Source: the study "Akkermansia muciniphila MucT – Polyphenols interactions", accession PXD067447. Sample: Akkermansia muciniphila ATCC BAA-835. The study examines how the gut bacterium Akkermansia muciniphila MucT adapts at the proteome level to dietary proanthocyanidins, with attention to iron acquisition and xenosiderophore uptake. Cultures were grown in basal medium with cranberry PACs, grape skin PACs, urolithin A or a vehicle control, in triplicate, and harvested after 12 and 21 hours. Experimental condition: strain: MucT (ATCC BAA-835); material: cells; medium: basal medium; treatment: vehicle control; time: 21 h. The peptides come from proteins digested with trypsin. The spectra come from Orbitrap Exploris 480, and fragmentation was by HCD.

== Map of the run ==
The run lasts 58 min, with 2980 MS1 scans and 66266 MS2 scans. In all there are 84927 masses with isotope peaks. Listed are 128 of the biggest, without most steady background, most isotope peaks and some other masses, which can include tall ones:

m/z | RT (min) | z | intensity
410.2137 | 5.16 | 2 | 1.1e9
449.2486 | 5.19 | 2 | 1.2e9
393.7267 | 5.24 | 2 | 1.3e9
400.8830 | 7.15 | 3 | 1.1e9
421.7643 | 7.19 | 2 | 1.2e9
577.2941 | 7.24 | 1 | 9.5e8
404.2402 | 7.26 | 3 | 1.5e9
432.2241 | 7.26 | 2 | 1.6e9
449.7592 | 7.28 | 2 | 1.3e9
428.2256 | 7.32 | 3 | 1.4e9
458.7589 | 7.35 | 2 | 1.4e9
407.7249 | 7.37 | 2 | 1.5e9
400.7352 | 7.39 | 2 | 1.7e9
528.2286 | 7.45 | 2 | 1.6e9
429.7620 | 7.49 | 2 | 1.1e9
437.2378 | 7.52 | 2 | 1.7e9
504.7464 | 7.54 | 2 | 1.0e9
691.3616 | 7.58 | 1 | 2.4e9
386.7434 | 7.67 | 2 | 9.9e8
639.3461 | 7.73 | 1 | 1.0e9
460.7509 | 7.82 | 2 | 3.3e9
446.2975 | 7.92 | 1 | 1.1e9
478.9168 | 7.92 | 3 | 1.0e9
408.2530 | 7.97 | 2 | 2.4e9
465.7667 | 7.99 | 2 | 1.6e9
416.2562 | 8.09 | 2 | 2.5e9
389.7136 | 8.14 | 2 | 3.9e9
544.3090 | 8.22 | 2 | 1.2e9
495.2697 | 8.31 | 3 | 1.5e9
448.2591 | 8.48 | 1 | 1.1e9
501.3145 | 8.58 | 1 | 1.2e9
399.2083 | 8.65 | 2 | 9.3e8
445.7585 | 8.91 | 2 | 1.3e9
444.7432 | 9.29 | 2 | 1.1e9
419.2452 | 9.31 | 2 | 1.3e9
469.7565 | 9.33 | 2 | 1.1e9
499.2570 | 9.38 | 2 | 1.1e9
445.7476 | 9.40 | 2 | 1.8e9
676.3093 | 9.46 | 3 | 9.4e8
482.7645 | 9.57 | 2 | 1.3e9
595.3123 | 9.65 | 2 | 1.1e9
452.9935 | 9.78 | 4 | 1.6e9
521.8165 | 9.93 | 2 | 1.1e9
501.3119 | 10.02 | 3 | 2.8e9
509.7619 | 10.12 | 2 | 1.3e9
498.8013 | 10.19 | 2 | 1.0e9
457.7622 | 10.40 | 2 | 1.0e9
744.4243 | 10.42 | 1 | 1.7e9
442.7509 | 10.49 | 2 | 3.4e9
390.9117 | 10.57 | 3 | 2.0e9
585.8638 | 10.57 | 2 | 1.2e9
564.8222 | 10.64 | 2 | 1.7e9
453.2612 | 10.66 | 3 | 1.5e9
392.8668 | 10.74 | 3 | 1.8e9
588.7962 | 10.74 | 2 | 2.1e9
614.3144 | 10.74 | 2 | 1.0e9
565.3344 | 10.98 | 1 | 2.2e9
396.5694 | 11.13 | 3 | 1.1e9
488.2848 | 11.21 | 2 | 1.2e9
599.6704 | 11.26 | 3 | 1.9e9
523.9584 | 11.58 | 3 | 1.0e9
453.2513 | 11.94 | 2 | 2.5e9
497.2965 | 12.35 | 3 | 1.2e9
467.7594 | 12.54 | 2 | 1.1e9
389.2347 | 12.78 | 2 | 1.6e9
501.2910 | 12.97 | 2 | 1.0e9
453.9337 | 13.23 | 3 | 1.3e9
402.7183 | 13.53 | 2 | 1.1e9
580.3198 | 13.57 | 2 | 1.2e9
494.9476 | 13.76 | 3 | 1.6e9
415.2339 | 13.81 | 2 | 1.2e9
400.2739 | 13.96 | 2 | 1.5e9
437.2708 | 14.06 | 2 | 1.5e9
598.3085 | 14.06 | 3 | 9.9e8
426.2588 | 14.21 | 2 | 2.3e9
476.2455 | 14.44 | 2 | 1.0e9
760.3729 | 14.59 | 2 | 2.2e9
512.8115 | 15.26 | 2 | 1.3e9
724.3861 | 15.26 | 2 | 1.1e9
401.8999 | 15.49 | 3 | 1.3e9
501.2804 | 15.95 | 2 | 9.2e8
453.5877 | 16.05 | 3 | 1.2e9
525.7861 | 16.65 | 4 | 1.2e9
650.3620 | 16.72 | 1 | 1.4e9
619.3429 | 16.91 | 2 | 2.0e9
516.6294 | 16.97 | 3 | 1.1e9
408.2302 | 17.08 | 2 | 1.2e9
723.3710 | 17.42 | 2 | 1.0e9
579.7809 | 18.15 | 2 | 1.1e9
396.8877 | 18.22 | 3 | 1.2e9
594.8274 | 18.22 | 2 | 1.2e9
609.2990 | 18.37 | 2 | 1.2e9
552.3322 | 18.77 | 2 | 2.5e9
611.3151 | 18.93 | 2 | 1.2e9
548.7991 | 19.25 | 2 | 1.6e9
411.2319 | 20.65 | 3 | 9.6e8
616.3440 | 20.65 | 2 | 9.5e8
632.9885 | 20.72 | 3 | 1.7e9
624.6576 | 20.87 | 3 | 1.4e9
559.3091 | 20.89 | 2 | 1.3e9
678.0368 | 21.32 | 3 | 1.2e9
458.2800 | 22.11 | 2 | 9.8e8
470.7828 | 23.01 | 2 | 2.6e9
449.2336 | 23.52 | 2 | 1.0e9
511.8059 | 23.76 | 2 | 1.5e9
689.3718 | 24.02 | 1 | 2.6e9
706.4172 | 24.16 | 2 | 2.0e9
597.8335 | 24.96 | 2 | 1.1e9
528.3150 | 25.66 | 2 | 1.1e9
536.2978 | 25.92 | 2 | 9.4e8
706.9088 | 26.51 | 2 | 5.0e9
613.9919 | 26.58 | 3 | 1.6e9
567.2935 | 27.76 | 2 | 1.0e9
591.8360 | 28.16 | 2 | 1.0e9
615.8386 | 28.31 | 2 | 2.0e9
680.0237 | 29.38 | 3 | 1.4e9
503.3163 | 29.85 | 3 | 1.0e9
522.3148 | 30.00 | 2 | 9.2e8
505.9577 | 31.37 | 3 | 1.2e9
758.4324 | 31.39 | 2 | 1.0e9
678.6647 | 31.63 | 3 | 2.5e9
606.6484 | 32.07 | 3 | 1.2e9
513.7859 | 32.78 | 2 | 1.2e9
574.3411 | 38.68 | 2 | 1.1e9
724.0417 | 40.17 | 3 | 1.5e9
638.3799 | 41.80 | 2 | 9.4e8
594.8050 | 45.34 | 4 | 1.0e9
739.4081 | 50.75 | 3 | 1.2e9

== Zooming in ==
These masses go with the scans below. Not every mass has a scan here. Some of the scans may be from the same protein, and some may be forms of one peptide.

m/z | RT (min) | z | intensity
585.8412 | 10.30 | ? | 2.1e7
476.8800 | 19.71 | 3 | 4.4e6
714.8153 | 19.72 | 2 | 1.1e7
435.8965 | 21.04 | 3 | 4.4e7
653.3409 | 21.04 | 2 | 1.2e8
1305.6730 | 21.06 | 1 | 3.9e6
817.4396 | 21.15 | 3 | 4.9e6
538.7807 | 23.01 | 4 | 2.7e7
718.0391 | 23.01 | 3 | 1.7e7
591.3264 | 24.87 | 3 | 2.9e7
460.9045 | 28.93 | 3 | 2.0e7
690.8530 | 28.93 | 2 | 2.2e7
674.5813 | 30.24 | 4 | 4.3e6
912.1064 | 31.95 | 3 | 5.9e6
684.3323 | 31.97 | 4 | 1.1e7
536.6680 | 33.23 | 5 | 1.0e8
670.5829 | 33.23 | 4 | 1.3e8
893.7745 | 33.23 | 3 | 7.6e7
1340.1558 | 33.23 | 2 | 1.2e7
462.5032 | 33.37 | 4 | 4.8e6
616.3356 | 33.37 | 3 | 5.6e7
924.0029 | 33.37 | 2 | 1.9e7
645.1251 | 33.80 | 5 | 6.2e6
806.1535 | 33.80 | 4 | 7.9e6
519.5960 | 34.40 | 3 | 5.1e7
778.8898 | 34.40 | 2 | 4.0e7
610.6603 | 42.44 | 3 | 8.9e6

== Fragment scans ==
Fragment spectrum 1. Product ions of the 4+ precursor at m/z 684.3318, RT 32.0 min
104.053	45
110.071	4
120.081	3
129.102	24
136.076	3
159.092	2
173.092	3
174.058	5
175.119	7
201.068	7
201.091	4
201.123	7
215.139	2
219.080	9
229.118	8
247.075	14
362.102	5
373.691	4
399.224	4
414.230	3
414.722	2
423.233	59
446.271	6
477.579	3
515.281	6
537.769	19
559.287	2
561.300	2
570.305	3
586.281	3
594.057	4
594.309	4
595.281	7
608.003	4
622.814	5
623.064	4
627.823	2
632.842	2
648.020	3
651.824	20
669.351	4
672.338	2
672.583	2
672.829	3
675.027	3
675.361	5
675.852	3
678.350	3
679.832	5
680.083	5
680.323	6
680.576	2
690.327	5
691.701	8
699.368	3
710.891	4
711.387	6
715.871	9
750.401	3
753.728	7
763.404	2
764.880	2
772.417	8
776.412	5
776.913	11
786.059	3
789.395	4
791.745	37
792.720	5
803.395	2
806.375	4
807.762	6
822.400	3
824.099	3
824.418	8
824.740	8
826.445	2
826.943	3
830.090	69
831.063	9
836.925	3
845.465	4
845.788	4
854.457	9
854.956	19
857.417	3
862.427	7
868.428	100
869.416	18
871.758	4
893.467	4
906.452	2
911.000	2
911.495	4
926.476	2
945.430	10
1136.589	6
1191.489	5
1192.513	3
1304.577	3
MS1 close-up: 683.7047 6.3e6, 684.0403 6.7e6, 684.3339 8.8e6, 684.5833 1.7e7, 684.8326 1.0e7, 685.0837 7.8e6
Assignments:
| m/z | ion |
|---|---|
| 104.053 | immonium M |
| 159.092 | immonium W |
| 175.119 | y1 |
| 201.123 | VT internal |
| 219.080 | a2 |
| 247.075 | b2 |
| 362.102 | b3 |
| 414.230 | y7-18(2+) |
| 414.722 | y7-17(2+) |
| 423.233 | y7(2+) |
| 446.271 | y4 |
| 477.579 | y12(3+) |
| 515.281 | y13(3+) |
| 537.769 | y9(2+) |
| 561.300 | y5 |
| 586.281 | y10-18(2+) |
| 594.057 | y20(4+) |
| 594.309 | y20(4+)+i |
| 595.281 | y10(2+) |
| 622.814 | y21(4+) |
| 623.064 | y21(4+)+i |
| 648.020 | y16(3+) |
| 651.824 | y11(2+) |
| 679.832 | parent-18(4+) |
| 680.083 | parent-18(4+)+i |
| 691.701 | y17(3+) |
| 715.871 | y12(2+) |
| 753.728 | y18(3+) |
| 763.404 | y13-18(2+) |
| 772.417 | y13(2+) |
| 791.745 | y20(3+) |
| 830.090 | y21(3+) |
| 845.465 | y7 |
| 868.428 | y22(3+) |
| 945.430 | b16(2+) |
| 1191.489 | b10 |
| 1304.577 | b11 |
Best hit: MDDGGWMRLEIKLDNDQRDAVTR [99%]
From: Non-specific serine/threonine protein kinase (Amuc_1769, B2UMN1)
Probably mixed in: DLIGVMGVKPIHVMSPAER, charge 3, m/z 683.71; its peaks: b2 229.118, b4 399.224, y5 559.287, y6 690.327, y7 789.395, y10 1136.589

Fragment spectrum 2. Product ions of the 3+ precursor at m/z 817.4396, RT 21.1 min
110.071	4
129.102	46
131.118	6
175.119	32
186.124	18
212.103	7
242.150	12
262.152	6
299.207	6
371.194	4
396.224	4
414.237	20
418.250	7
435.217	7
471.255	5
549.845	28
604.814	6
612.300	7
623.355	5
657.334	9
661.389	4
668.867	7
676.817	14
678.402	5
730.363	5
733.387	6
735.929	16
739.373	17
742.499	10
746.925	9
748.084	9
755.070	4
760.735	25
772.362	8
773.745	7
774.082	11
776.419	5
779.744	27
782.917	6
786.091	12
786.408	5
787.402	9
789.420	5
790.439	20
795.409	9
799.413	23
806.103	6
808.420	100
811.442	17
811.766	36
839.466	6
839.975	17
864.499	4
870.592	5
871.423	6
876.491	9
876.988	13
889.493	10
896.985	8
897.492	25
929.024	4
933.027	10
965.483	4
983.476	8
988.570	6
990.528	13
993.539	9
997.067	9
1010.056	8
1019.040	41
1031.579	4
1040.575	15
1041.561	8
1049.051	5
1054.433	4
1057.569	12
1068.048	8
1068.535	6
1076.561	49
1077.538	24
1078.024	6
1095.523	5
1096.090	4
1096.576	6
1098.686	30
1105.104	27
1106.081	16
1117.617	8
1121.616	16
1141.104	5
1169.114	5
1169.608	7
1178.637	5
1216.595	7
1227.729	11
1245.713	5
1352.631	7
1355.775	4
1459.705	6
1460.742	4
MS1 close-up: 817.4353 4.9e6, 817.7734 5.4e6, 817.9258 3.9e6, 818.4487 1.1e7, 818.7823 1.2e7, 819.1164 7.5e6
Assignments:
| m/z | ion |
|---|---|
| 110.071 | immonium H |
| 175.119 | y1 |
| 299.207 | b3 |
| 396.224 | b4-18 |
| 414.237 | b4 |
| 471.255 | b5 |
| 549.845 | y9(2+) |
| 612.300 | b11(2+) |
| 657.334 | b6 |
| 676.817 | b12(2+) |
| 678.402 | y11(2+) |
| 742.499 | y6 |
| 746.925 | y12(2+) |
| 760.735 | y19(3+) |
| 772.362 | b7 |
| 779.744 | y20(3+) |
| 790.439 | y13(2+) |
| 811.442 | parent-18(3+) |
| 811.766 | parent-17(3+) |
| 839.975 | y14(2+) |
| 870.592 | y7 |
| 871.423 | b8 |
| 897.492 | y15(2+) |
| 990.528 | y16(2+) |
| 1019.040 | y17(2+) |
| 1068.048 | y18-17(2+) |
| 1076.561 | y18(2+) |
| 1095.523 | b10 |
| 1098.686 | y9 |
| 1169.114 | y20(2+) |
| 1169.608 | y20(2+)+i |
| 1227.729 | y10 |
| 1352.631 | b12 |
| 1355.775 | y11 |
Best hit: LGKDGWDVSHQEPMKNKVLLR [99%]
From: Non-specific serine/threonine protein kinase (Amuc_1769, B2UMN1)

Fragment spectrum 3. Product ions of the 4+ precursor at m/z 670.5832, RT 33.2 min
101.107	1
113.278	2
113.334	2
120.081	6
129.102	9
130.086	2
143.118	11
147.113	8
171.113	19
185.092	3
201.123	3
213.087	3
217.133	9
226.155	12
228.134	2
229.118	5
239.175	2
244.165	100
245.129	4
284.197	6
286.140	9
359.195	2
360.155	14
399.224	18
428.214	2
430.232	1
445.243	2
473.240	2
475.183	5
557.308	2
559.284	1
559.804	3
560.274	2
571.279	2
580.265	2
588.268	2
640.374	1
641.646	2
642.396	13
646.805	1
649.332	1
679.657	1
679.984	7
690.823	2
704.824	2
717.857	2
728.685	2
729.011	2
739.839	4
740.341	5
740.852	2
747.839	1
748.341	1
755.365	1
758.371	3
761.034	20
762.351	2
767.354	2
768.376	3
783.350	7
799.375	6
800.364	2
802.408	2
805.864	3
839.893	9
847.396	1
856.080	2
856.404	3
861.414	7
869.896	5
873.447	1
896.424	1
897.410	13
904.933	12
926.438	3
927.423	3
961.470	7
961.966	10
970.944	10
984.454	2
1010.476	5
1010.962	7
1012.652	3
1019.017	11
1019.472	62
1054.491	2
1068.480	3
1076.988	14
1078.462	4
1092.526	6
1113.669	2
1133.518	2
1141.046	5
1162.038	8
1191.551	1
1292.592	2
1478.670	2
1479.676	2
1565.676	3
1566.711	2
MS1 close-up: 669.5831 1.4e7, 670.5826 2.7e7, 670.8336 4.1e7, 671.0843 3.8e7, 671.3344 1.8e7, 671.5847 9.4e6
Assignments:
| m/z | ion |
|---|---|
| 101.107 | immonium K |
| 120.081 | immonium F |
| 129.102 | y1-18 |
| 130.086 | y1-17 |
| 143.118 | a2 |
| 147.113 | y1 |
| 171.113 | b2 |
| 185.092 | DP-28 internal |
| 201.123 | LS internal |
| 213.087 | DP internal |
| 217.133 | PF-28 internal |
| 226.155 | y2-18 |
| 229.118 | LD internal |
| 244.165 | y2 |
| 245.129 | PF internal |
| 284.197 | b3 |
| 286.140 | GLD internal |
| 359.195 | y3 |
| 360.155 | DPF internal |
| 399.224 | b4 |
| 428.214 | QLAD internal |
| 430.232 | y4 |
| 473.240 | LDPF internal |
| 475.183 | DPFD internal |
| 560.274 | PFDLS internal |
| 571.279 | y10(2+) |
| 649.332 | y11(2+) |
| 679.657 | y18(3+) |
| 717.857 | y12(2+) |
| 728.685 | y19(3+) |
| 758.371 | b7 |
| 761.034 | y20(3+) |
| 768.376 | y13(2+) |
| 799.375 | y21(3+) |
| 802.408 | y7 |
| 856.080 | y23(3+) |
| 861.414 | y15(2+) |
| 873.447 | y8 |
| 896.424 | y16-17(2+) |
| 904.933 | y16(2+) |
| 961.470 | y17(2+) |
| 961.966 | y17(2+)+i |
| 1010.476 | y18-17(2+) |
| 1092.526 | y19(2+) |
| 1141.046 | y20(2+) |
Best hit: LGLDPFDLSGETHRMHAMQLADPK [99%]
From: Non-specific serine/threonine protein kinase (Amuc_1769, B2UMN1)

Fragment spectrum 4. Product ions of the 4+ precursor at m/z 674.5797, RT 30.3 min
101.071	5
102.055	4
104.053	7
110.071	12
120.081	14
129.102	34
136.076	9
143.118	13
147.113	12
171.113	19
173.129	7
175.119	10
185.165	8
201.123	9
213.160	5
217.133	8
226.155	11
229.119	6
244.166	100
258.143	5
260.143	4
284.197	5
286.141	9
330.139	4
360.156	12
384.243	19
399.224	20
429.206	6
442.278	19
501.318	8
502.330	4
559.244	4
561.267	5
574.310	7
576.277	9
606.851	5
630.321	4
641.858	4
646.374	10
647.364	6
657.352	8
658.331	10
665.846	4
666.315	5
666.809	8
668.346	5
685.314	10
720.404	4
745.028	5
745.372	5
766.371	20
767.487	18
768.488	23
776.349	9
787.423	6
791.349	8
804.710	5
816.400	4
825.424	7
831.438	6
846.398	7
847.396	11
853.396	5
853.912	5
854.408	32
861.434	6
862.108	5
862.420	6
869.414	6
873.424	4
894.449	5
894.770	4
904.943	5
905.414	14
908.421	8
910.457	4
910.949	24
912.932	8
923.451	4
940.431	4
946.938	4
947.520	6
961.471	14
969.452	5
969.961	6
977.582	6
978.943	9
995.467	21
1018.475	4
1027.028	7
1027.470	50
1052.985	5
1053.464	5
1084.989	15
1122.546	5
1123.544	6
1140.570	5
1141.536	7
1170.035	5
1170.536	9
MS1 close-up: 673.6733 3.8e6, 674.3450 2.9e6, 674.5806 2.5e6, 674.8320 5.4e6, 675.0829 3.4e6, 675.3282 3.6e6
Relative to scan 3, the neutral mass is about 15.99 Da heavier. The peaks in common include scan 3's b2, b3, b4, y1 and y2. Shifted by that mass, divided by the ion's charge: that scan's y15(2+) to 869.414, y16(2+) to 912.932, y20(3+) to 766.371, y21(3+) to 804.710.
Assignments:
| m/z | ion |
|---|---|
| 101.071 | immonium Q |
| 102.055 | immonium E |
| 104.053 | immonium M |
| 110.071 | immonium H |
| 120.081 | immonium F |
| 129.102 | y1-18 |
| 143.118 | a2 |
| 147.113 | y1 |
| 171.113 | b2 |
| 226.155 | y2-18 |
| 244.166 | y2 |
| 258.143 | LSG internal |
| 284.197 | b3 |
| 286.141 | GLD internal |
| 360.156 | DPF internal |
| 399.224 | b4 |
| 766.371 | y20(3+) |
| 804.710 | y21(3+) |
| 869.414 | y15(2+) |
| 912.932 | y16(2+) |
| 1018.475 | y18-17(2+) |
Best hit: LGLDPFDLSGETHRMHAM(ox)QLADPK [60%] / LGLDPFDLSGETHRM(ox)HAMQLADPK [30%]
From: Non-specific serine/threonine protein kinase (Amuc_1769, B2UMN1)

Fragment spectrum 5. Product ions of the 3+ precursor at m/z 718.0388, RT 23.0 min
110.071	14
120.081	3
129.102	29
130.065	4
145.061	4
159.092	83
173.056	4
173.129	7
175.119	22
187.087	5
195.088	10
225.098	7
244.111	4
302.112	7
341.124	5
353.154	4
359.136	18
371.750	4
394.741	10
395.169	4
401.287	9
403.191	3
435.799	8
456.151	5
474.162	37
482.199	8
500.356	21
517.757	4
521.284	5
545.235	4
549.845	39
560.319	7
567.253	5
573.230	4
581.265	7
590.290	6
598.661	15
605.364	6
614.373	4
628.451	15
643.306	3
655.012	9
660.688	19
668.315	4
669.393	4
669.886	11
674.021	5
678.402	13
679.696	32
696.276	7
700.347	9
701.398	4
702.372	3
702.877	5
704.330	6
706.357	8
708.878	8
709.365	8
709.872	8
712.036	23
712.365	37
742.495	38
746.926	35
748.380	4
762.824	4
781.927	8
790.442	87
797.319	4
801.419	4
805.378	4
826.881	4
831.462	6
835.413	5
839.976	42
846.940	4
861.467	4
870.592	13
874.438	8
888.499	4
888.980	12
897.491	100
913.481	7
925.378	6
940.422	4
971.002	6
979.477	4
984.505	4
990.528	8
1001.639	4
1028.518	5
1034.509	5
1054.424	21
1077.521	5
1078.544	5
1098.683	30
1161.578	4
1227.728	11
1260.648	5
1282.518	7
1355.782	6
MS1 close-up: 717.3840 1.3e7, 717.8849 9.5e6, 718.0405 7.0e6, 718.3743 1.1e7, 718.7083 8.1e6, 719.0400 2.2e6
Compared with scan 2, the neutral mass is about 298.20 Da lighter. Recurring here: scan 2's y10, y11, y11(2+), y12(2+), y13(2+), y14(2+), y15(2+) and y16(2+). Moved by the same mass: that scan's b5 to 173.056 (b2 here), b6 to 359.136 (b3 here), b7 to 474.162 (b4 here), b8 to 573.230 (b5 here), b10 to 797.319 (b7 here).
Assignments:
| m/z | ion |
|---|---|
| 110.071 | immonium H |
| 145.061 | a2 |
| 159.092 | immonium W |
| 173.056 | b2 |
| 175.119 | y1 |
| 225.098 | SH internal |
| 244.111 | GW internal |
| 302.112 | WD internal |
| 341.124 | b3-18 |
| 353.154 | SHQ internal |
| 359.136 | b3 |
| 371.750 | y6(2+) |
| 395.169 | HQE internal |
| 401.287 | y3 |
| 435.799 | y7(2+) |
| 456.151 | b4-18 |
| 474.162 | b4 |
| 482.199 | SHQE internal |
| 500.356 | y4 |
| 545.235 | a5 |
| 549.845 | y9(2+) |
| 573.230 | b5 |
| 598.661 | y15(3+) |
| 605.364 | y10-18(2+) |
| 628.451 | y5 |
| 660.688 | y16(3+) |
| 669.393 | y11-18(2+) |
| 669.886 | y11-17(2+) |
| 678.402 | y11(2+) |
| 679.696 | y17(3+) |
| 712.036 | parent-18(3+) |
| 712.365 | parent-17(3+) |
| 742.495 | y6 |
| 746.926 | y12(2+) |
| 762.824 | b13(2+) |
| 781.927 | y13-17(2+) |
| 790.442 | y13(2+) |
| 797.319 | b7 |
| 826.881 | b14(2+) |
| 831.462 | y14-17(2+) |
| 839.976 | y14(2+) |
| 870.592 | y7 |
| 888.980 | y15-17(2+) |
| 897.491 | y15(2+) |
| 925.378 | b8 |
| 990.528 | y16(2+) |
| 1001.639 | y8 |
| 1054.424 | b9 |
| 1098.683 | y9 |
| 1227.728 | y10 |
| 1282.518 | b11 |
| 1355.782 | y11 |
Best hit: DGWDVSHQEPMKNKVLLR [99%]
From: Non-specific serine/threonine protein kinase (Amuc_1769, B2UMN1)
Probably mixed in: GHVNYPHWSTVGLNGGGGGTGK, charge 3, m/z 718.02; its peaks: b2 195.088, y8 590.290, b6 668.315, y9 704.330, b7 805.378, y11 874.438

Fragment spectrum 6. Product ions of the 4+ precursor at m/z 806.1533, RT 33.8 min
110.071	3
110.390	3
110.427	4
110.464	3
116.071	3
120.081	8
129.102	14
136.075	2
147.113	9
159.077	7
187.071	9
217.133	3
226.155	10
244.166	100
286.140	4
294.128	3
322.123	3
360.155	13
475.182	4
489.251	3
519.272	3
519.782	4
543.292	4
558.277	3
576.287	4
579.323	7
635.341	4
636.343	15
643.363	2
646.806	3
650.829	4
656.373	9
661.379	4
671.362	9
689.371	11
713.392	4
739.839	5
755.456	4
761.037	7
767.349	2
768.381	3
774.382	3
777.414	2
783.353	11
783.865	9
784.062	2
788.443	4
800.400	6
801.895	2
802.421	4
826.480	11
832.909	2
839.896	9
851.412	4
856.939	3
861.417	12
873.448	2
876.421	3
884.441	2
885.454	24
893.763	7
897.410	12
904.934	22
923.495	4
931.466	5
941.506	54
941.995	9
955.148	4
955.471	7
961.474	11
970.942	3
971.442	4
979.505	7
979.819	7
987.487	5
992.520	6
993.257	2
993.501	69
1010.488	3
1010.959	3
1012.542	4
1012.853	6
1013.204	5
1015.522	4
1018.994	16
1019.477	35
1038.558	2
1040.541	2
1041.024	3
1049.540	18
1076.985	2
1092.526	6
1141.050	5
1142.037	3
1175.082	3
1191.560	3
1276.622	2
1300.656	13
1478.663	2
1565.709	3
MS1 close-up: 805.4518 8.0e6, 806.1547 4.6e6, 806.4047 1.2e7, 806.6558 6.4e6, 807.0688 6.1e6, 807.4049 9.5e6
Relative to scan 3, this peptide measures about 542.28 Da heavier. Recurring here: that scan's y8, y13(2+), y15(2+), y16(2+), y17(2+), y19(2+), y20(2+) and y20(3+). Shifted by that mass: scan 3's b2 to 713.392 (b7 here), b3 to 826.480 (b8 here), b4 to 941.506 (b9 here), b7 to 1300.656 (b12 here).
Assignments:
| m/z | ion |
|---|---|
| 110.071 | immonium H |
| 120.081 | immonium F |
| 129.102 | y1-18 |
| 147.113 | y1 |
| 159.077 | a2 |
| 187.071 | b2 |
| 226.155 | y2-18 |
| 244.166 | y2 |
| 286.140 | b3 |
| 360.155 | DPF internal |
| 475.182 | DPFD internal |
| 519.782 | b10(2+) |
| 543.292 | b5 |
| 650.829 | b12(2+) |
| 656.373 | b6 |
| 671.362 | y6 |
| 713.392 | b7 |
| 761.037 | y20(3+) |
| 768.381 | y13(2+) |
| 801.895 | parent-17(4+) |
| 802.421 | y7 |
| 826.480 | b8 |
| 832.909 | y14(2+) |
| 861.417 | y15(2+) |
| 873.448 | y8 |
| 885.454 | b17-18(2+) |
| 893.763 | b24(3+) |
| 904.934 | y16(2+) |
| 923.495 | b9-18 |
| 931.466 | b25(3+) |
| 941.506 | b9 |
| 955.148 | b26(3+) |
| 961.474 | y17(2+) |
| 979.505 | y26(3+) |
| 993.501 | y9-17 |
| 1010.488 | y18-17(2+) |
| 1018.994 | y18(2+) |
| 1038.558 | b10 |
| 1041.024 | b19(2+) |
| 1092.526 | y19(2+) |
| 1141.050 | y20(2+) |
| 1175.082 | b21(2+) |
| 1300.656 | b12 |
Best hit: DAVTRLGLDPFDLSGETHRMHAMQLADPK [99%]
From: Non-specific serine/threonine protein kinase (Amuc_1769, B2UMN1)

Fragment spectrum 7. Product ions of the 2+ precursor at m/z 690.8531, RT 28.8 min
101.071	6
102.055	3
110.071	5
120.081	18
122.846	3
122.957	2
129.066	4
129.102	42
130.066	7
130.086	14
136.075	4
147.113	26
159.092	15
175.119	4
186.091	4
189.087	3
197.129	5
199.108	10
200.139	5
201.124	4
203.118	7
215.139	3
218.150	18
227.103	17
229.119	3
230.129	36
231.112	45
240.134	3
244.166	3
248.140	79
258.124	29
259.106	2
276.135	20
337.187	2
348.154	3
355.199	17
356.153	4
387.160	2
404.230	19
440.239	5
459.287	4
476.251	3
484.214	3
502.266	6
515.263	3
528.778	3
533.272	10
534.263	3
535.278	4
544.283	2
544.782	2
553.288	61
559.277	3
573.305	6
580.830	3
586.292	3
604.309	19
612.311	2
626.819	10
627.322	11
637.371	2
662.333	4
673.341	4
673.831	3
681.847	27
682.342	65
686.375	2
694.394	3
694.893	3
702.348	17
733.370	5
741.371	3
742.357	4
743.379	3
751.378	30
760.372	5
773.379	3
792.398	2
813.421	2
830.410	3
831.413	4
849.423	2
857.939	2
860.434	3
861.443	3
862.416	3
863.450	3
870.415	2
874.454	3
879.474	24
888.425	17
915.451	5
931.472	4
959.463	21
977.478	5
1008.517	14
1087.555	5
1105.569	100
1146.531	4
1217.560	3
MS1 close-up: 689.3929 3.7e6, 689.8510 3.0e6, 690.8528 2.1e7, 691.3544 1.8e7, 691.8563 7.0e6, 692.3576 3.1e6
Assignments:
| m/z | ion |
|---|---|
| 101.071 | a1 |
| 102.055 | immonium E |
| 120.081 | immonium F |
| 129.102 | y1-18 |
| 130.086 | y1-17 |
| 147.113 | y1 |
| 159.092 | immonium W |
| 199.108 | PE-28 internal |
| 200.139 | y2-18 |
| 201.124 | y2-17 |
| 218.150 | y2 |
| 227.103 | PE internal |
| 248.140 | a2 |
| 258.124 | b2-18 |
| 259.106 | b2-17 |
| 276.135 | b2 |
| 337.187 | PEK-18 internal |
| 348.154 | FAE internal |
| 355.199 | PEK internal |
| 404.230 | y3 |
| 440.239 | y7(2+) |
| 476.251 | EKFA internal |
| 484.214 | b4-18 |
| 502.266 | FPEK internal |
| 515.263 | y4-18 |
| 533.272 | y4 |
| 544.283 | y9-18(2+) |
| 544.782 | y9-18(2+)+i |
| 553.288 | y9(2+) |
| 573.305 | PEKFA internal |
| 604.309 | y5 |
| 612.311 | b5-18 |
| 626.819 | y10(2+) |
| 627.322 | y10(2+)+i |
| 681.847 | parent-18(2+) |
| 682.342 | parent-17(2+) |
| 702.348 | PEKFAE internal |
| 733.370 | y6-18 |
| 751.378 | y6 |
| 760.372 | b6-17 |
| 879.474 | y7 |
| 959.463 | b8-18 |
| 977.478 | b8 |
| 1008.517 | y8 |
| 1087.555 | y9-18 |
| 1105.569 | y9 |
| 1146.531 | b9-17 |
| 1217.560 | b10-17 |
Best hit: QFPEKFAEWAK [99%]
From: Non-specific serine/threonine protein kinase (Amuc_1769, B2UMN1)

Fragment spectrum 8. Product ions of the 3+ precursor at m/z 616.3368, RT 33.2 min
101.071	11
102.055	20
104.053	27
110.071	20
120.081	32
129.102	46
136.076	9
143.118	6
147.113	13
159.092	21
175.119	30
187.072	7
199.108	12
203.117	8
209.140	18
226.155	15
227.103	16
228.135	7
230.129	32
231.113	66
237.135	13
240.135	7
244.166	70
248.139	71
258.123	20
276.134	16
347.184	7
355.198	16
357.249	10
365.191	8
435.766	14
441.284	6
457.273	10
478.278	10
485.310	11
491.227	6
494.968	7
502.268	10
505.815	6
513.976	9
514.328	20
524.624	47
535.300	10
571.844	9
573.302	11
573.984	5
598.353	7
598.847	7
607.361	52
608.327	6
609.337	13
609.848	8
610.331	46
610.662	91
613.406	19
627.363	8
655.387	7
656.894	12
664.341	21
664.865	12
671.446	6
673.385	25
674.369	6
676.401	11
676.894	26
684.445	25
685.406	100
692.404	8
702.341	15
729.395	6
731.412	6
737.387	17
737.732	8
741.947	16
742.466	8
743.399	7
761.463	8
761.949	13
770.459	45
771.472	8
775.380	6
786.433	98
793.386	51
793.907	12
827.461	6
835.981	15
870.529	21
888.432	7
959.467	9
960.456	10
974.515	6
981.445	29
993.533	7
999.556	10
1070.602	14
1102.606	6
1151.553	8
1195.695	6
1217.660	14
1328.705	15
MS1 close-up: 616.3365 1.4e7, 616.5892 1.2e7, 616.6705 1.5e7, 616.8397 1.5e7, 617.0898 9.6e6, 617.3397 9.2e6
Against scan 7, this peptide measures about 466.30 Da heavier. Recurring here: that scan's b2 and y1. Moved by the same mass: that scan's y2 to 684.445 (y6 here), y3 to 870.529 (y7 here), y4 to 999.556 (y8 here), y5 to 1070.602 (y9 here), y6 to 1217.660 (y10 here).
Assignments:
| m/z | ion |
|---|---|
| 101.071 | a1 |
| 102.055 | immonium E |
| 120.081 | immonium F |
| 129.102 | y1-18 |
| 147.113 | y1 |
| 159.092 | immonium W |
| 226.155 | y2-18 |
| 244.166 | y2 |
| 248.139 | a2 |
| 258.123 | b2-18 |
| 276.134 | b2 |
| 355.198 | PEK internal |
| 357.249 | y3 |
| 435.766 | y7(2+) |
| 441.284 | AKQL internal |
| 485.310 | y4 |
| 502.268 | FPEK internal |
| 524.624 | y13(3+) |
| 573.302 | PEKFA internal |
| 609.337 | y10(2+) |
| 610.331 | parent-18(3+) |
| 610.662 | parent-17(3+) |
| 613.406 | y5 |
| 664.865 | y11-17(2+) |
| 673.385 | y11(2+) |
| 684.445 | y6 |
| 702.341 | PEKFAE internal |
| 729.395 | y12-17(2+) |
| 786.433 | y13(2+) |
| 793.907 | b13-17(2+) |
| 870.529 | y7 |
| 959.467 | b8-18 |
| 960.456 | b8-17 |
| 999.556 | y8 |
| 1070.602 | y9 |
| 1217.660 | y10 |
Best hit: QFPEKFAEWAKQLPK [99%]
From: Non-specific serine/threonine protein kinase (Amuc_1769, B2UMN1)

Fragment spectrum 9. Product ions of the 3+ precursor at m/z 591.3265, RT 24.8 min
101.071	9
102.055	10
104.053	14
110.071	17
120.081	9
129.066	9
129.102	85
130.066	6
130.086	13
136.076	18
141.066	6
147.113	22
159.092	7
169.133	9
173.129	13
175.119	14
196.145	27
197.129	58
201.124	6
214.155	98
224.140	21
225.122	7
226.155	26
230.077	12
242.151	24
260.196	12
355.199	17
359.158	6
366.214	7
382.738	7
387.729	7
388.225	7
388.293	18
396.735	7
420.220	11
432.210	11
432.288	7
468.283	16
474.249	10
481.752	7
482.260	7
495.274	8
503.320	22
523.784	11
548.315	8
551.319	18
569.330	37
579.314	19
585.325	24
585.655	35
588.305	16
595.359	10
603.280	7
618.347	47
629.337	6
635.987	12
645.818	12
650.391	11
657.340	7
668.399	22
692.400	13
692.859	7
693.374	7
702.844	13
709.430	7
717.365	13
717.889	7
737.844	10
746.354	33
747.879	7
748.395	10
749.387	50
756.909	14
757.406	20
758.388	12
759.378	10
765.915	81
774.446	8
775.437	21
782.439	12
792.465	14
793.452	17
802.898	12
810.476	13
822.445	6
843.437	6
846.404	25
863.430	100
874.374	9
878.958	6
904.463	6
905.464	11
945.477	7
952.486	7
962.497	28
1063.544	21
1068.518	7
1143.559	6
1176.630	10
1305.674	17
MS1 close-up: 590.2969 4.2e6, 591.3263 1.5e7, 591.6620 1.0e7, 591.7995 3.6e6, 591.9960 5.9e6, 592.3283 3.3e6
Assignments:
| m/z | ion |
|---|---|
| 101.071 | a1 |
| 102.055 | immonium E |
| 104.053 | immonium M |
| 129.102 | y1-18 |
| 130.086 | y1-17 |
| 147.113 | y1 |
| 173.129 | TV-28 internal |
| 201.124 | TV internal |
| 214.155 | a2 |
| 224.140 | b2-18 |
| 225.122 | b2-17 |
| 226.155 | PK internal |
| 242.151 | b2 |
| 260.196 | y2 |
| 355.199 | PKE internal |
| 359.158 | DDK internal |
| 388.293 | y3 |
| 396.735 | b7-18(2+) |
| 468.283 | LPKE internal |
| 481.752 | y8(2+) |
| 503.320 | y4 |
| 569.330 | PKELT internal |
| 579.314 | b5-17 |
| 585.325 | parent-18(3+) |
| 585.655 | parent-17(3+) |
| 618.347 | y5 |
| 668.399 | PKELTV internal |
| 692.400 | b6-17 |
| 709.430 | b6 |
| 747.879 | b13-18(2+) |
| 749.387 | y6 |
| 756.909 | y13-18(2+) |
| 757.406 | y13-17(2+) |
| 765.915 | y13(2+) |
| 792.465 | b7-18 |
| 793.452 | b7-17 |
| 810.476 | b7 |
| 846.404 | y7-17 |
| 863.430 | y7 |
| 945.477 | y8-17 |
| 962.497 | y8 |
| 1063.544 | y9 |
| 1176.630 | y10 |
| 1305.674 | y11 |
Best hit: QLPKELTVNMDDKLK [99%]
From: Non-specific serine/threonine protein kinase (Amuc_1769, B2UMN1)

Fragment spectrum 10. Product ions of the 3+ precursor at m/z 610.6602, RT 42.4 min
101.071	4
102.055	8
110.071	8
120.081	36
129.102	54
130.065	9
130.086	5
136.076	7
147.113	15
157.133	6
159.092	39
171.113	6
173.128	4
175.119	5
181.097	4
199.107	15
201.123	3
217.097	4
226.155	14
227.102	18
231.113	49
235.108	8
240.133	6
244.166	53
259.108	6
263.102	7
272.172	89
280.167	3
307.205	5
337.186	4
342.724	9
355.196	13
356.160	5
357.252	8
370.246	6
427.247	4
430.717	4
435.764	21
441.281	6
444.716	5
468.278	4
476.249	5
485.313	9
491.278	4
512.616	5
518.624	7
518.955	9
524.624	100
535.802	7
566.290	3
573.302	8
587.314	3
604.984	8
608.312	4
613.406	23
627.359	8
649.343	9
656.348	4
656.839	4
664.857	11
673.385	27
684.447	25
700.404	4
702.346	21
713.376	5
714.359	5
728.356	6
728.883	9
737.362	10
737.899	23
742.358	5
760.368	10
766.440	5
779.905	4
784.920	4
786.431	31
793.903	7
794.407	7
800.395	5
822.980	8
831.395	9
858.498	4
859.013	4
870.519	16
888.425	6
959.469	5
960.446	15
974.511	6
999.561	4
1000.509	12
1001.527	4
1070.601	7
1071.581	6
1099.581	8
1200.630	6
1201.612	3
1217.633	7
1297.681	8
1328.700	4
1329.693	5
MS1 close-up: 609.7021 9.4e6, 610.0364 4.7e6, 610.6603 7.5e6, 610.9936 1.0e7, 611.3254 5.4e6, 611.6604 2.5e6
Against scan 8, this peptide measures about 17.03 Da lighter. Shared peaks include scan 8's y6, y7, y7(2+), y8, y9, y11(2+), y13(2+) and y13(3+). Shifted by that mass: scan 8's b2 to 259.108.
Assignments:
| m/z | ion |
|---|---|
| 101.071 | immonium Q |
| 102.055 | immonium E |
| 120.081 | immonium F |
| 129.102 | y1-18 |
| 130.086 | y1-17 |
| 147.113 | y1 |
| 159.092 | immonium W |
| 199.107 | PE-28 internal |
| 226.155 | y2-18 |
| 227.102 | PE internal |
| 231.113 | a2 |
| 244.166 | y2 |
| 259.108 | b2 |
| 307.205 | y5(2+) |
| 337.186 | PEK-18 internal |
| 342.724 | y6(2+) |
| 355.196 | PEK internal |
| 356.160 | b3 |
| 357.252 | y3 |
| 370.246 | KQL internal |
| 427.247 | y7-17(2+) |
| 435.764 | y7(2+) |
| 441.281 | AKQL internal |
| 468.278 | y4-17 |
| 476.249 | EKFA internal |
| 485.313 | y4 |
| 491.278 | y8-18(2+) |
| 524.624 | y13(3+) |
| 535.802 | y9(2+) |
| 573.302 | PEKFA internal |
| 604.984 | parent-17(3+) |
| 613.406 | y5 |
| 673.385 | y11(2+) |
| 684.447 | y6 |
| 702.346 | PEKFAE internal |
| 728.356 | b12-18(2+) |
| 737.362 | b12(2+) |
| 737.899 | y12(2+) |
| 742.358 | b6-18 |
| 760.368 | b6 |
| 786.431 | y13(2+) |
| 793.903 | b13(2+) |
| 794.407 | b13(2+)+i |
| 831.395 | b7 |
| 870.519 | y7 |
| 960.446 | b8 |
| 999.561 | y8 |
| 1070.601 | y9 |
| 1200.630 | y10-17 |
Best hit: (pyro)-QFPEKFAEWAKQLPK [99%]
From: Non-specific serine/threonine protein kinase (Amuc_1769, B2UMN1)

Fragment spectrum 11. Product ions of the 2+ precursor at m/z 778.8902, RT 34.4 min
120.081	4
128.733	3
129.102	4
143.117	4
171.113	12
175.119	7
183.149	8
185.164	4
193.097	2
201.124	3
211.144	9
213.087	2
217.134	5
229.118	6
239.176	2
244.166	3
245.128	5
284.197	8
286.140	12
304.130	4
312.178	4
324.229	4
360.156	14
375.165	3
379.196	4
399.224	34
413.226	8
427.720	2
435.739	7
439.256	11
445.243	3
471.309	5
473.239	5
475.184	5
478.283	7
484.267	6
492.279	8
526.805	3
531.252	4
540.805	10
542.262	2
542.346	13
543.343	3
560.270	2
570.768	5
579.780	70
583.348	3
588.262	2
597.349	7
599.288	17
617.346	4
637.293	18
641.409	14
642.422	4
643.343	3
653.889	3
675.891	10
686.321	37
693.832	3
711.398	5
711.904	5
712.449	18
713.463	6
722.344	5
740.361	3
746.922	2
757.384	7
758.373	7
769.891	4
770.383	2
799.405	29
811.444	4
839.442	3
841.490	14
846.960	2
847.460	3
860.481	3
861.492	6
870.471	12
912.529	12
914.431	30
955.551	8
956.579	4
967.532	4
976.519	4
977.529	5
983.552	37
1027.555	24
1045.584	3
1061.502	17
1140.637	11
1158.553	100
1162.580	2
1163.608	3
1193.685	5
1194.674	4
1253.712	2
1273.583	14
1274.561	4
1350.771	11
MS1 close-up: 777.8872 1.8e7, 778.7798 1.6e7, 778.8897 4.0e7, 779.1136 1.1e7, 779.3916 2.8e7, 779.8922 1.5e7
Against scan 3, this peptide measures about 1122.54 Da lighter. The peaks in common include that scan's b2, b3, b4 and b7. Moved by the same mass, divided by the ion's charge: scan 3's y19(2+) to 531.252 (y9(2+) here), y20(2+) to 579.780 (y10(2+) here).
Assignments:
| m/z | ion |
|---|---|
| 120.081 | immonium F |
| 143.117 | a2 |
| 171.113 | b2 |
| 175.119 | y1 |
| 201.124 | LS internal |
| 213.087 | DP internal |
| 217.134 | PF-28 internal |
| 229.118 | LD internal |
| 245.128 | PF internal |
| 284.197 | b3 |
| 286.140 | GLD internal |
| 312.178 | y2 |
| 360.156 | DPF internal |
| 399.224 | b4 |
| 413.226 | y3 |
| 473.239 | LDPF internal |
| 475.184 | DPFD internal |
| 531.252 | y9(2+) |
| 542.262 | y4 |
| 560.270 | PFDLS internal |
| 579.780 | y10(2+) |
| 599.288 | y5 |
| 637.293 | y11(2+) |
| 643.343 | b6 |
| 686.321 | y6 |
| 693.832 | y12(2+) |
| 722.344 | y13(2+) |
| 740.361 | b7-18 |
| 758.373 | b7 |
| 799.405 | y7 |
| 914.431 | y8 |
| 1061.502 | y9 |
| 1158.553 | y10 |
| 1273.583 | y11 |
Best hit: LGLDPFDLSGETHR [99%]
From: Non-specific serine/threonine protein kinase (Amuc_1769, B2UMN1)
Probably mixed in: KREVEDLLPLLDAEAVAARPK, charge 3, m/z 778.45; its peaks: y2 244.166, y6 641.409, y7 712.449, b6 757.384, y8 841.490, b7 870.471, y9 912.529, b8 983.552, y10 1027.555, y11 1140.637, b10 1193.685, y12 1253.712, y13 1350.771

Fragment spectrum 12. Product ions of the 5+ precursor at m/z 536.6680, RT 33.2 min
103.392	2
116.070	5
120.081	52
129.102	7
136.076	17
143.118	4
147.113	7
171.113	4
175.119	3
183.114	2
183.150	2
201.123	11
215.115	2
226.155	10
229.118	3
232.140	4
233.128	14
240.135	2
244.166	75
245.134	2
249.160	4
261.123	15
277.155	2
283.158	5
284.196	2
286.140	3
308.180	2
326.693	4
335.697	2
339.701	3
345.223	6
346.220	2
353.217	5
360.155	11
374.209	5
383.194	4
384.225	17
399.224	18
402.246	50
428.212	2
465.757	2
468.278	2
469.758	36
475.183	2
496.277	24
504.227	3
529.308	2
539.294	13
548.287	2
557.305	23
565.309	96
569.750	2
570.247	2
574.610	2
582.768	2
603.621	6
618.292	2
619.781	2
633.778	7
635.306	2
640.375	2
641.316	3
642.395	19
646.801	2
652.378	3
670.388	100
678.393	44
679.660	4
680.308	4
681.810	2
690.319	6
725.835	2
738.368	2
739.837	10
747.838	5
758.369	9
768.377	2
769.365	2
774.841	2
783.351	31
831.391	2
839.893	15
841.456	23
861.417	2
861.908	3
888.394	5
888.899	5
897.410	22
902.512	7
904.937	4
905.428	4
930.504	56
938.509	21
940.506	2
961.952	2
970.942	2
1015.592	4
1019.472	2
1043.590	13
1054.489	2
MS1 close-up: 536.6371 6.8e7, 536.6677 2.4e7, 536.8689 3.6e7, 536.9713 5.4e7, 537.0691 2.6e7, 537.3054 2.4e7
Same neutral mass as scan 3, at another charge and at about the same time. The peaks in common include scan 3's b4, b7, y1, y2, y13(2+), y15(2+), y16(2+) and y18(3+).
Assignments:
| m/z | ion |
|---|---|
| 120.081 | immonium F |
| 129.102 | y1-18 |
| 143.118 | a2 |
| 147.113 | y1 |
| 171.113 | b2 |
| 226.155 | y2-18 |
| 244.166 | y2 |
| 284.196 | b3 |
| 286.140 | GLD internal |
| 360.155 | DPF internal |
| 383.194 | GLDP internal |
| 399.224 | b4 |
| 428.212 | QLAD internal |
| 468.278 | a5 |
| 475.183 | DPFD internal |
| 496.277 | b5 |
| 574.610 | y15(3+) |
| 603.621 | y16(3+) |
| 641.316 | y17(3+) |
| 679.660 | y18(3+) |
| 758.369 | b7 |
| 768.377 | y13(2+) |
| 861.417 | y15(2+) |
| 904.937 | y16(2+) |
Best hit: LGLDPFDLSGETHRMHAMQLADPK [90%]
From: Non-specific serine/threonine protein kinase (Amuc_1769, B2UMN1)
Probably mixed in: RIEASLPYIYGIGR, charge 3, m/z 536.64; its peaks: y1 175.119, y2 232.140, y3 345.223, y4 402.246, b5 557.305, y5 565.309, b6 670.388, y6 678.393, y7 841.456, b8 930.504, y8 938.509, b9 1043.590

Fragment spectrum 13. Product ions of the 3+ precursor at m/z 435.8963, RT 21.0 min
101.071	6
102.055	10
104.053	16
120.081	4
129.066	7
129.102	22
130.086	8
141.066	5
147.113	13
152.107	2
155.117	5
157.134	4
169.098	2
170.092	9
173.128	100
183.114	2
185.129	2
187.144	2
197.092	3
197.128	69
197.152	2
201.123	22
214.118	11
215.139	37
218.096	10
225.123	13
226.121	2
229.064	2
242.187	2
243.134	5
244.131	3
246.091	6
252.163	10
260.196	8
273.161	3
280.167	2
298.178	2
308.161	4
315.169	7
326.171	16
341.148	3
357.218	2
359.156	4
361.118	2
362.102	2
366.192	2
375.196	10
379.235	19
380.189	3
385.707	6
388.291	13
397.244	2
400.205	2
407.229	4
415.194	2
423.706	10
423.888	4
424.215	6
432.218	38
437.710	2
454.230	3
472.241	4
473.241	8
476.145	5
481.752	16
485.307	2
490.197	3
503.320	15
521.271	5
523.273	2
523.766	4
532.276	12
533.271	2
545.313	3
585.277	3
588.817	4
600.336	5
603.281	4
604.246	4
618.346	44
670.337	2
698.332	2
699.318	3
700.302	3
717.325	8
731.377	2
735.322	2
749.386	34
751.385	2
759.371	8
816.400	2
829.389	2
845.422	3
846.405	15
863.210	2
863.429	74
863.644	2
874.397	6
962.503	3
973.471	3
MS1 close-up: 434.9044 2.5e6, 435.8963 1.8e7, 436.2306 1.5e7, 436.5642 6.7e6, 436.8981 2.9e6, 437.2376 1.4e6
Relative to scan 9, the neutral mass is about 466.29 Da lighter. Recurring here: that scan's y2, y3, y4, y5, y6, y7, y8 and y8(2+). Moved by the same mass: scan 9's b6 to 243.134 (b2 here).
Assignments:
| m/z | ion |
|---|---|
| 102.055 | a1 |
| 104.053 | immonium M |
| 129.102 | y1-18 |
| 130.086 | y1-17 |
| 147.113 | y1 |
| 173.128 | TV-28 internal |
| 183.114 | TV-18 internal |
| 201.123 | TV internal |
| 214.118 | VN internal |
| 215.139 | a2 |
| 218.096 | NM-28 internal |
| 225.123 | b2-18 |
| 242.187 | y2-18 |
| 243.134 | b2 |
| 244.131 | DK internal |
| 246.091 | NM internal |
| 252.163 | y4(2+) |
| 260.196 | y2 |
| 315.169 | TVN internal |
| 326.171 | b3-18 |
| 359.156 | DDK internal |
| 361.118 | NMD internal |
| 362.102 | MDD internal |
| 366.192 | y6-18(2+) |
| 375.196 | y6(2+) |
| 388.291 | y3 |
| 423.706 | y7-17(2+) |
| 432.218 | y7(2+) |
| 472.241 | DDKL internal |
| 473.241 | y8-17(2+) |
| 476.145 | NMDD internal |
| 481.752 | y8(2+) |
| 485.307 | y4-18 |
| 490.197 | MDDK internal |
| 503.320 | y4 |
| 523.273 | y9-18(2+) |
| 523.766 | y9-17(2+) |
| 532.276 | y9(2+) |
| 588.817 | y10(2+) |
| 600.336 | y5-18 |
| 618.346 | y5 |
| 731.377 | y6-18 |
| 749.386 | y6 |
| 845.422 | y7-18 |
| 846.405 | y7-17 |
| 863.429 | y7 |
| 962.503 | y8 |
Best hit: ELTVNMDDKLK [99%]
From: Non-specific serine/threonine protein kinase (Amuc_1769, B2UMN1)

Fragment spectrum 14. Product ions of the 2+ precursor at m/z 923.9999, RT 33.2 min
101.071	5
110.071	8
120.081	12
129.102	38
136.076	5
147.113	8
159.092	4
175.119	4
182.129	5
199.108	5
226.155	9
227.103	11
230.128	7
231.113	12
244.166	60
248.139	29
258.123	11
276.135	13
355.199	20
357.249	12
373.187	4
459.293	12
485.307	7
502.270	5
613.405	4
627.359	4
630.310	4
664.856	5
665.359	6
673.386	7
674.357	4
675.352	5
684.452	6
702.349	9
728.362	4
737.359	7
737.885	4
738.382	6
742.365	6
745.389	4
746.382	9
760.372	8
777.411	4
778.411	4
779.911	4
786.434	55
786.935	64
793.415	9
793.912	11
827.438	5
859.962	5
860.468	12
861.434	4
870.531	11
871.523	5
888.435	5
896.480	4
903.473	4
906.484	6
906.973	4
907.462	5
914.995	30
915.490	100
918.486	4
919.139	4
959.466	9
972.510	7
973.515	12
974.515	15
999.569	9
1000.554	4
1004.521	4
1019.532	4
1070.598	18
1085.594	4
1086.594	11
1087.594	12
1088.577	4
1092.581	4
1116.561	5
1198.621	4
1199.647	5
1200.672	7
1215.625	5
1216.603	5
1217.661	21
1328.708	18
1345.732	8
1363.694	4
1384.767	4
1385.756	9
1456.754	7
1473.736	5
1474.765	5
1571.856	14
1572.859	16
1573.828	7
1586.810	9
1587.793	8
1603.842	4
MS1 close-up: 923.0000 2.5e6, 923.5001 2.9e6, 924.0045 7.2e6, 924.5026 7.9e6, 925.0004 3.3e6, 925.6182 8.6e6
Same neutral mass as scan 8, in a different charge state and at about the same time. Shared peaks include scan 8's y3, y4, y5, y8, y9, y10, y11(2+) and y13(2+).
Assignments:
| m/z | ion |
|---|---|
| 101.071 | a1 |
| 120.081 | immonium F |
| 129.102 | y1-18 |
| 147.113 | y1 |
| 159.092 | immonium W |
| 199.108 | PE-28 internal |
| 226.155 | y2-18 |
| 227.103 | PE internal |
| 244.166 | y2 |
| 248.139 | a2 |
| 258.123 | b2-18 |
| 276.135 | b2 |
| 355.199 | PEK internal |
| 357.249 | y3 |
| 373.187 | b3 |
| 485.307 | y4 |
| 613.405 | y5 |
| 673.386 | y11(2+) |
| 702.349 | PEKFAE internal |
| 737.359 | b12-17(2+) |
| 760.372 | b6-17 |
| 786.434 | y13(2+) |
| 786.935 | y13(2+)+i |
| 793.415 | b13-18(2+) |
| 793.912 | b13-17(2+) |
| 859.962 | y14(2+) |
| 914.995 | parent-18(2+) |
| 915.490 | parent-17(2+) |
| 959.466 | b8-18 |
| 999.569 | y8 |
| 1070.598 | y9 |
| 1199.647 | y10-18 |
| 1217.661 | y10 |
| 1571.856 | y13 |
| 1572.859 | y13+i |
| 1586.810 | b13-17 |
| 1603.842 | b13 |
Best hit: QFPEKFAEWAKQLPK [99%]
From: Non-specific serine/threonine protein kinase (Amuc_1769, B2UMN1)

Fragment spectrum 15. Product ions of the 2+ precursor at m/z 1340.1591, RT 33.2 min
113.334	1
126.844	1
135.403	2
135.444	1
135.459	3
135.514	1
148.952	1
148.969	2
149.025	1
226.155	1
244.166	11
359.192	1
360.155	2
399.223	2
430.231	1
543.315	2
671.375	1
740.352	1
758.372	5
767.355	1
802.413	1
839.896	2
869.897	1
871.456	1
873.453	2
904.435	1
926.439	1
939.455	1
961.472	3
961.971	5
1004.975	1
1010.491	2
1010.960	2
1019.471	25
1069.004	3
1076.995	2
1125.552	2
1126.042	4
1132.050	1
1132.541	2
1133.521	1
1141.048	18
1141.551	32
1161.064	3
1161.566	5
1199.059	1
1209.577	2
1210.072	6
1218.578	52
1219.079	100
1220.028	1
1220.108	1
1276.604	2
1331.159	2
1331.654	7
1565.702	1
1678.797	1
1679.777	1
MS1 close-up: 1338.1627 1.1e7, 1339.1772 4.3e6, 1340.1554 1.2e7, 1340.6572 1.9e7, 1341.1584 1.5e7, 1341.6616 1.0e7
Same neutral mass as scan 12, in a different charge state and at about the same time. Recurring here: that scan's b4, b7 and y2.
Assignments:
| m/z | ion |
|---|---|
| 226.155 | y2-18 |
| 244.166 | y2 |
| 359.192 | y3 |
| 360.155 | DPF internal |
| 399.223 | b4 |
| 430.231 | y4 |
| 543.315 | y5 |
| 671.375 | y6 |
| 758.372 | b7 |
| 802.413 | y7 |
| 871.456 | b8 |
| 873.453 | y8 |
| 939.455 | b17(2+) |
| 961.472 | y17(2+) |
| 961.971 | y17(2+)+i |
| 1004.975 | b18(2+) |
| 1069.004 | b19(2+) |
| 1125.552 | b20(2+) |
| 1132.050 | y20-18(2+) |
| 1132.541 | y20-17(2+) |
| 1141.048 | y20(2+) |
| 1141.551 | y10 |
| 1161.064 | b21(2+) |
| 1161.566 | b21(2+)+i |
| 1209.577 | b22-18(2+) |
| 1210.072 | b22-17(2+) |
| 1218.578 | b22(2+) |
| 1219.079 | b22(2+)+i |
| 1331.159 | parent-18(2+) |
| 1331.654 | parent-17(2+) |
Best hit: LGLDPFDLSGETHRMHAMQLADPK [99%]
From: Non-specific serine/threonine protein kinase (Amuc_1769, B2UMN1)

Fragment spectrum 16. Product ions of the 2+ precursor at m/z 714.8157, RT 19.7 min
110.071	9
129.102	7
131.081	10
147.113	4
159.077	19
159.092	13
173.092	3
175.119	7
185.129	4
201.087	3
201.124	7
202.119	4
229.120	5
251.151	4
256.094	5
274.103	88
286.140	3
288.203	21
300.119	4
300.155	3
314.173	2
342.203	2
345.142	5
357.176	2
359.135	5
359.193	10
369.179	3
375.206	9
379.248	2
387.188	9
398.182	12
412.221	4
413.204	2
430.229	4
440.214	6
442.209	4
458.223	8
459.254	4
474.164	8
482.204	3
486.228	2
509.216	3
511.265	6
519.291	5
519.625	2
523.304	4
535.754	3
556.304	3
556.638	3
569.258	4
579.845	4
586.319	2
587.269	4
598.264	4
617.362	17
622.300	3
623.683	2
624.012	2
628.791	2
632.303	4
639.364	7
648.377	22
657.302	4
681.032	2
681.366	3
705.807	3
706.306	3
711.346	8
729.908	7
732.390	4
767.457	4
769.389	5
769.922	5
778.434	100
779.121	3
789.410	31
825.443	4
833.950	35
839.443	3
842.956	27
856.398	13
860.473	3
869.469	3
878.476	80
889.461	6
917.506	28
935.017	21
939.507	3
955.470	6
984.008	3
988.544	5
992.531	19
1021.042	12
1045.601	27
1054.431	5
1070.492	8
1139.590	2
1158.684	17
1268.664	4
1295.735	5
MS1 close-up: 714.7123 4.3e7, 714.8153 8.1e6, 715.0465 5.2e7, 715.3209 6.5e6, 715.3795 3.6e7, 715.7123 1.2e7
Against scan 5, the neutral mass is about 723.48 Da lighter. Shared peaks include that scan's b3, b4 and b9. Shifted by that mass, divided by the ion's charge: scan 5's y7 to 147.113 (y1 here), y9 to 375.206 (y3 here), y11 to 632.303 (y5 here), y15(2+) to 535.754 (y9(2+) here), y16(2+) to 628.791 (y10(2+) here).
Assignments:
| m/z | ion |
|---|---|
| 110.071 | immonium H |
| 129.102 | y1-18 |
| 147.113 | y1 |
| 159.092 | immonium W |
| 359.135 | b3 |
| 375.206 | y3 |
| 474.164 | b4 |
| 535.754 | y9(2+) |
| 628.791 | y10(2+) |
| 632.303 | y5 |
| 657.302 | y11(2+) |
| 705.807 | parent-18(2+) |
| 706.306 | parent-17(2+) |
| 856.398 | y7 |
| 955.470 | y8 |
| 1054.431 | b9 |
| 1070.492 | y9 |
Best hit: DGWDVSHQEPMK [90%]
From: Non-specific serine/threonine protein kinase (Amuc_1769, B2UMN1)
Probably mixed in: TGDLAEPYHLKKGDTVEIR, charge 3, m/z 714.71; its peaks: b2 159.077, y1 175.119, b3 274.103, y2 288.203, b4 387.188, b5 458.223, b6 587.269, y5 617.362, y6 732.390, y7 789.410, y8 917.506, y9 1045.601, y10 1158.684

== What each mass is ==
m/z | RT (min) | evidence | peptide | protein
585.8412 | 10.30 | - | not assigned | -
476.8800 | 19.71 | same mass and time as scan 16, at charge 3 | DGWDVSHQEPMK | Non-specific serine/threonine protein kinase (B2UMN1)
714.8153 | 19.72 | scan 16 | DGWDVSHQEPMK | Non-specific serine/threonine protein kinase (B2UMN1)
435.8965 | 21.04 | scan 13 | ELTVNMDDKLK | Non-specific serine/threonine protein kinase (B2UMN1)
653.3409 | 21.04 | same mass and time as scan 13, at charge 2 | ELTVNMDDKLK | Non-specific serine/threonine protein kinase (B2UMN1)
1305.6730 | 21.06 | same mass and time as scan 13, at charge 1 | ELTVNMDDKLK | Non-specific serine/threonine protein kinase (B2UMN1)
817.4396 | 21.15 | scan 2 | LGKDGWDVSHQEPMKNKVLLR | Non-specific serine/threonine protein kinase (B2UMN1)
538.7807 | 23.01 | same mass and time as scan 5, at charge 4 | DGWDVSHQEPMKNKVLLR | Non-specific serine/threonine protein kinase (B2UMN1)
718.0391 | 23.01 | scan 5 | DGWDVSHQEPMKNKVLLR | Non-specific serine/threonine protein kinase (B2UMN1)
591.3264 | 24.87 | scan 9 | QLPKELTVNMDDKLK | Non-specific serine/threonine protein kinase (B2UMN1)
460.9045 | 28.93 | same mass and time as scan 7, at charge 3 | QFPEKFAEWAK | Non-specific serine/threonine protein kinase (B2UMN1)
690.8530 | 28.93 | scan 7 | QFPEKFAEWAK | Non-specific serine/threonine protein kinase (B2UMN1)
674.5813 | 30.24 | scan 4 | LGLDPFDLSGETHRMHAM(ox)QLADPK (site uncertain) | Non-specific serine/threonine protein kinase (B2UMN1)
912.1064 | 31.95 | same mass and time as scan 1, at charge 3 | MDDGGWMRLEIKLDNDQRDAVTR | Non-specific serine/threonine protein kinase (B2UMN1)
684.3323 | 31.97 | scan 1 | MDDGGWMRLEIKLDNDQRDAVTR | Non-specific serine/threonine protein kinase (B2UMN1)
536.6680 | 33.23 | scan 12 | LGLDPFDLSGETHRMHAMQLADPK | Non-specific serine/threonine protein kinase (B2UMN1)
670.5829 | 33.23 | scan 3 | LGLDPFDLSGETHRMHAMQLADPK | Non-specific serine/threonine protein kinase (B2UMN1)
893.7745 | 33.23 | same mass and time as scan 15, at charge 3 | LGLDPFDLSGETHRMHAMQLADPK | Non-specific serine/threonine protein kinase (B2UMN1)
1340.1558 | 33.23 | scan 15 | LGLDPFDLSGETHRMHAMQLADPK | Non-specific serine/threonine protein kinase (B2UMN1)
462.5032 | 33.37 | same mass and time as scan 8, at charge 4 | QFPEKFAEWAKQLPK | Non-specific serine/threonine protein kinase (B2UMN1)
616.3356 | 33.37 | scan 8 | QFPEKFAEWAKQLPK | Non-specific serine/threonine protein kinase (B2UMN1)
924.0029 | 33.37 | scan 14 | QFPEKFAEWAKQLPK | Non-specific serine/threonine protein kinase (B2UMN1)
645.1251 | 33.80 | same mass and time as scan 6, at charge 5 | DAVTRLGLDPFDLSGETHRMHAMQLADPK | Non-specific serine/threonine protein kinase (B2UMN1)
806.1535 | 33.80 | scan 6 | DAVTRLGLDPFDLSGETHRMHAMQLADPK | Non-specific serine/threonine protein kinase (B2UMN1)
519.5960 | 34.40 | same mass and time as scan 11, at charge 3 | LGLDPFDLSGETHR | Non-specific serine/threonine protein kinase (B2UMN1)
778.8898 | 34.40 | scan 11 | LGLDPFDLSGETHR | Non-specific serine/threonine protein kinase (B2UMN1)
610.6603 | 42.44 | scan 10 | (pyro)-QFPEKFAEWAKQLPK | Non-specific serine/threonine protein kinase (B2UMN1)

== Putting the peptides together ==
- Scans 1, 2, 3, 4, 5, 6, 7, 8, 9, 10, 11, 12, 13, 14, 15 and 16: 11 peptides of Non-specific serine/threonine protein kinase (Amuc_1769, B2UMN1). These scans cover residues 485-505, 539-564 and 618-664 of its 1171 residues.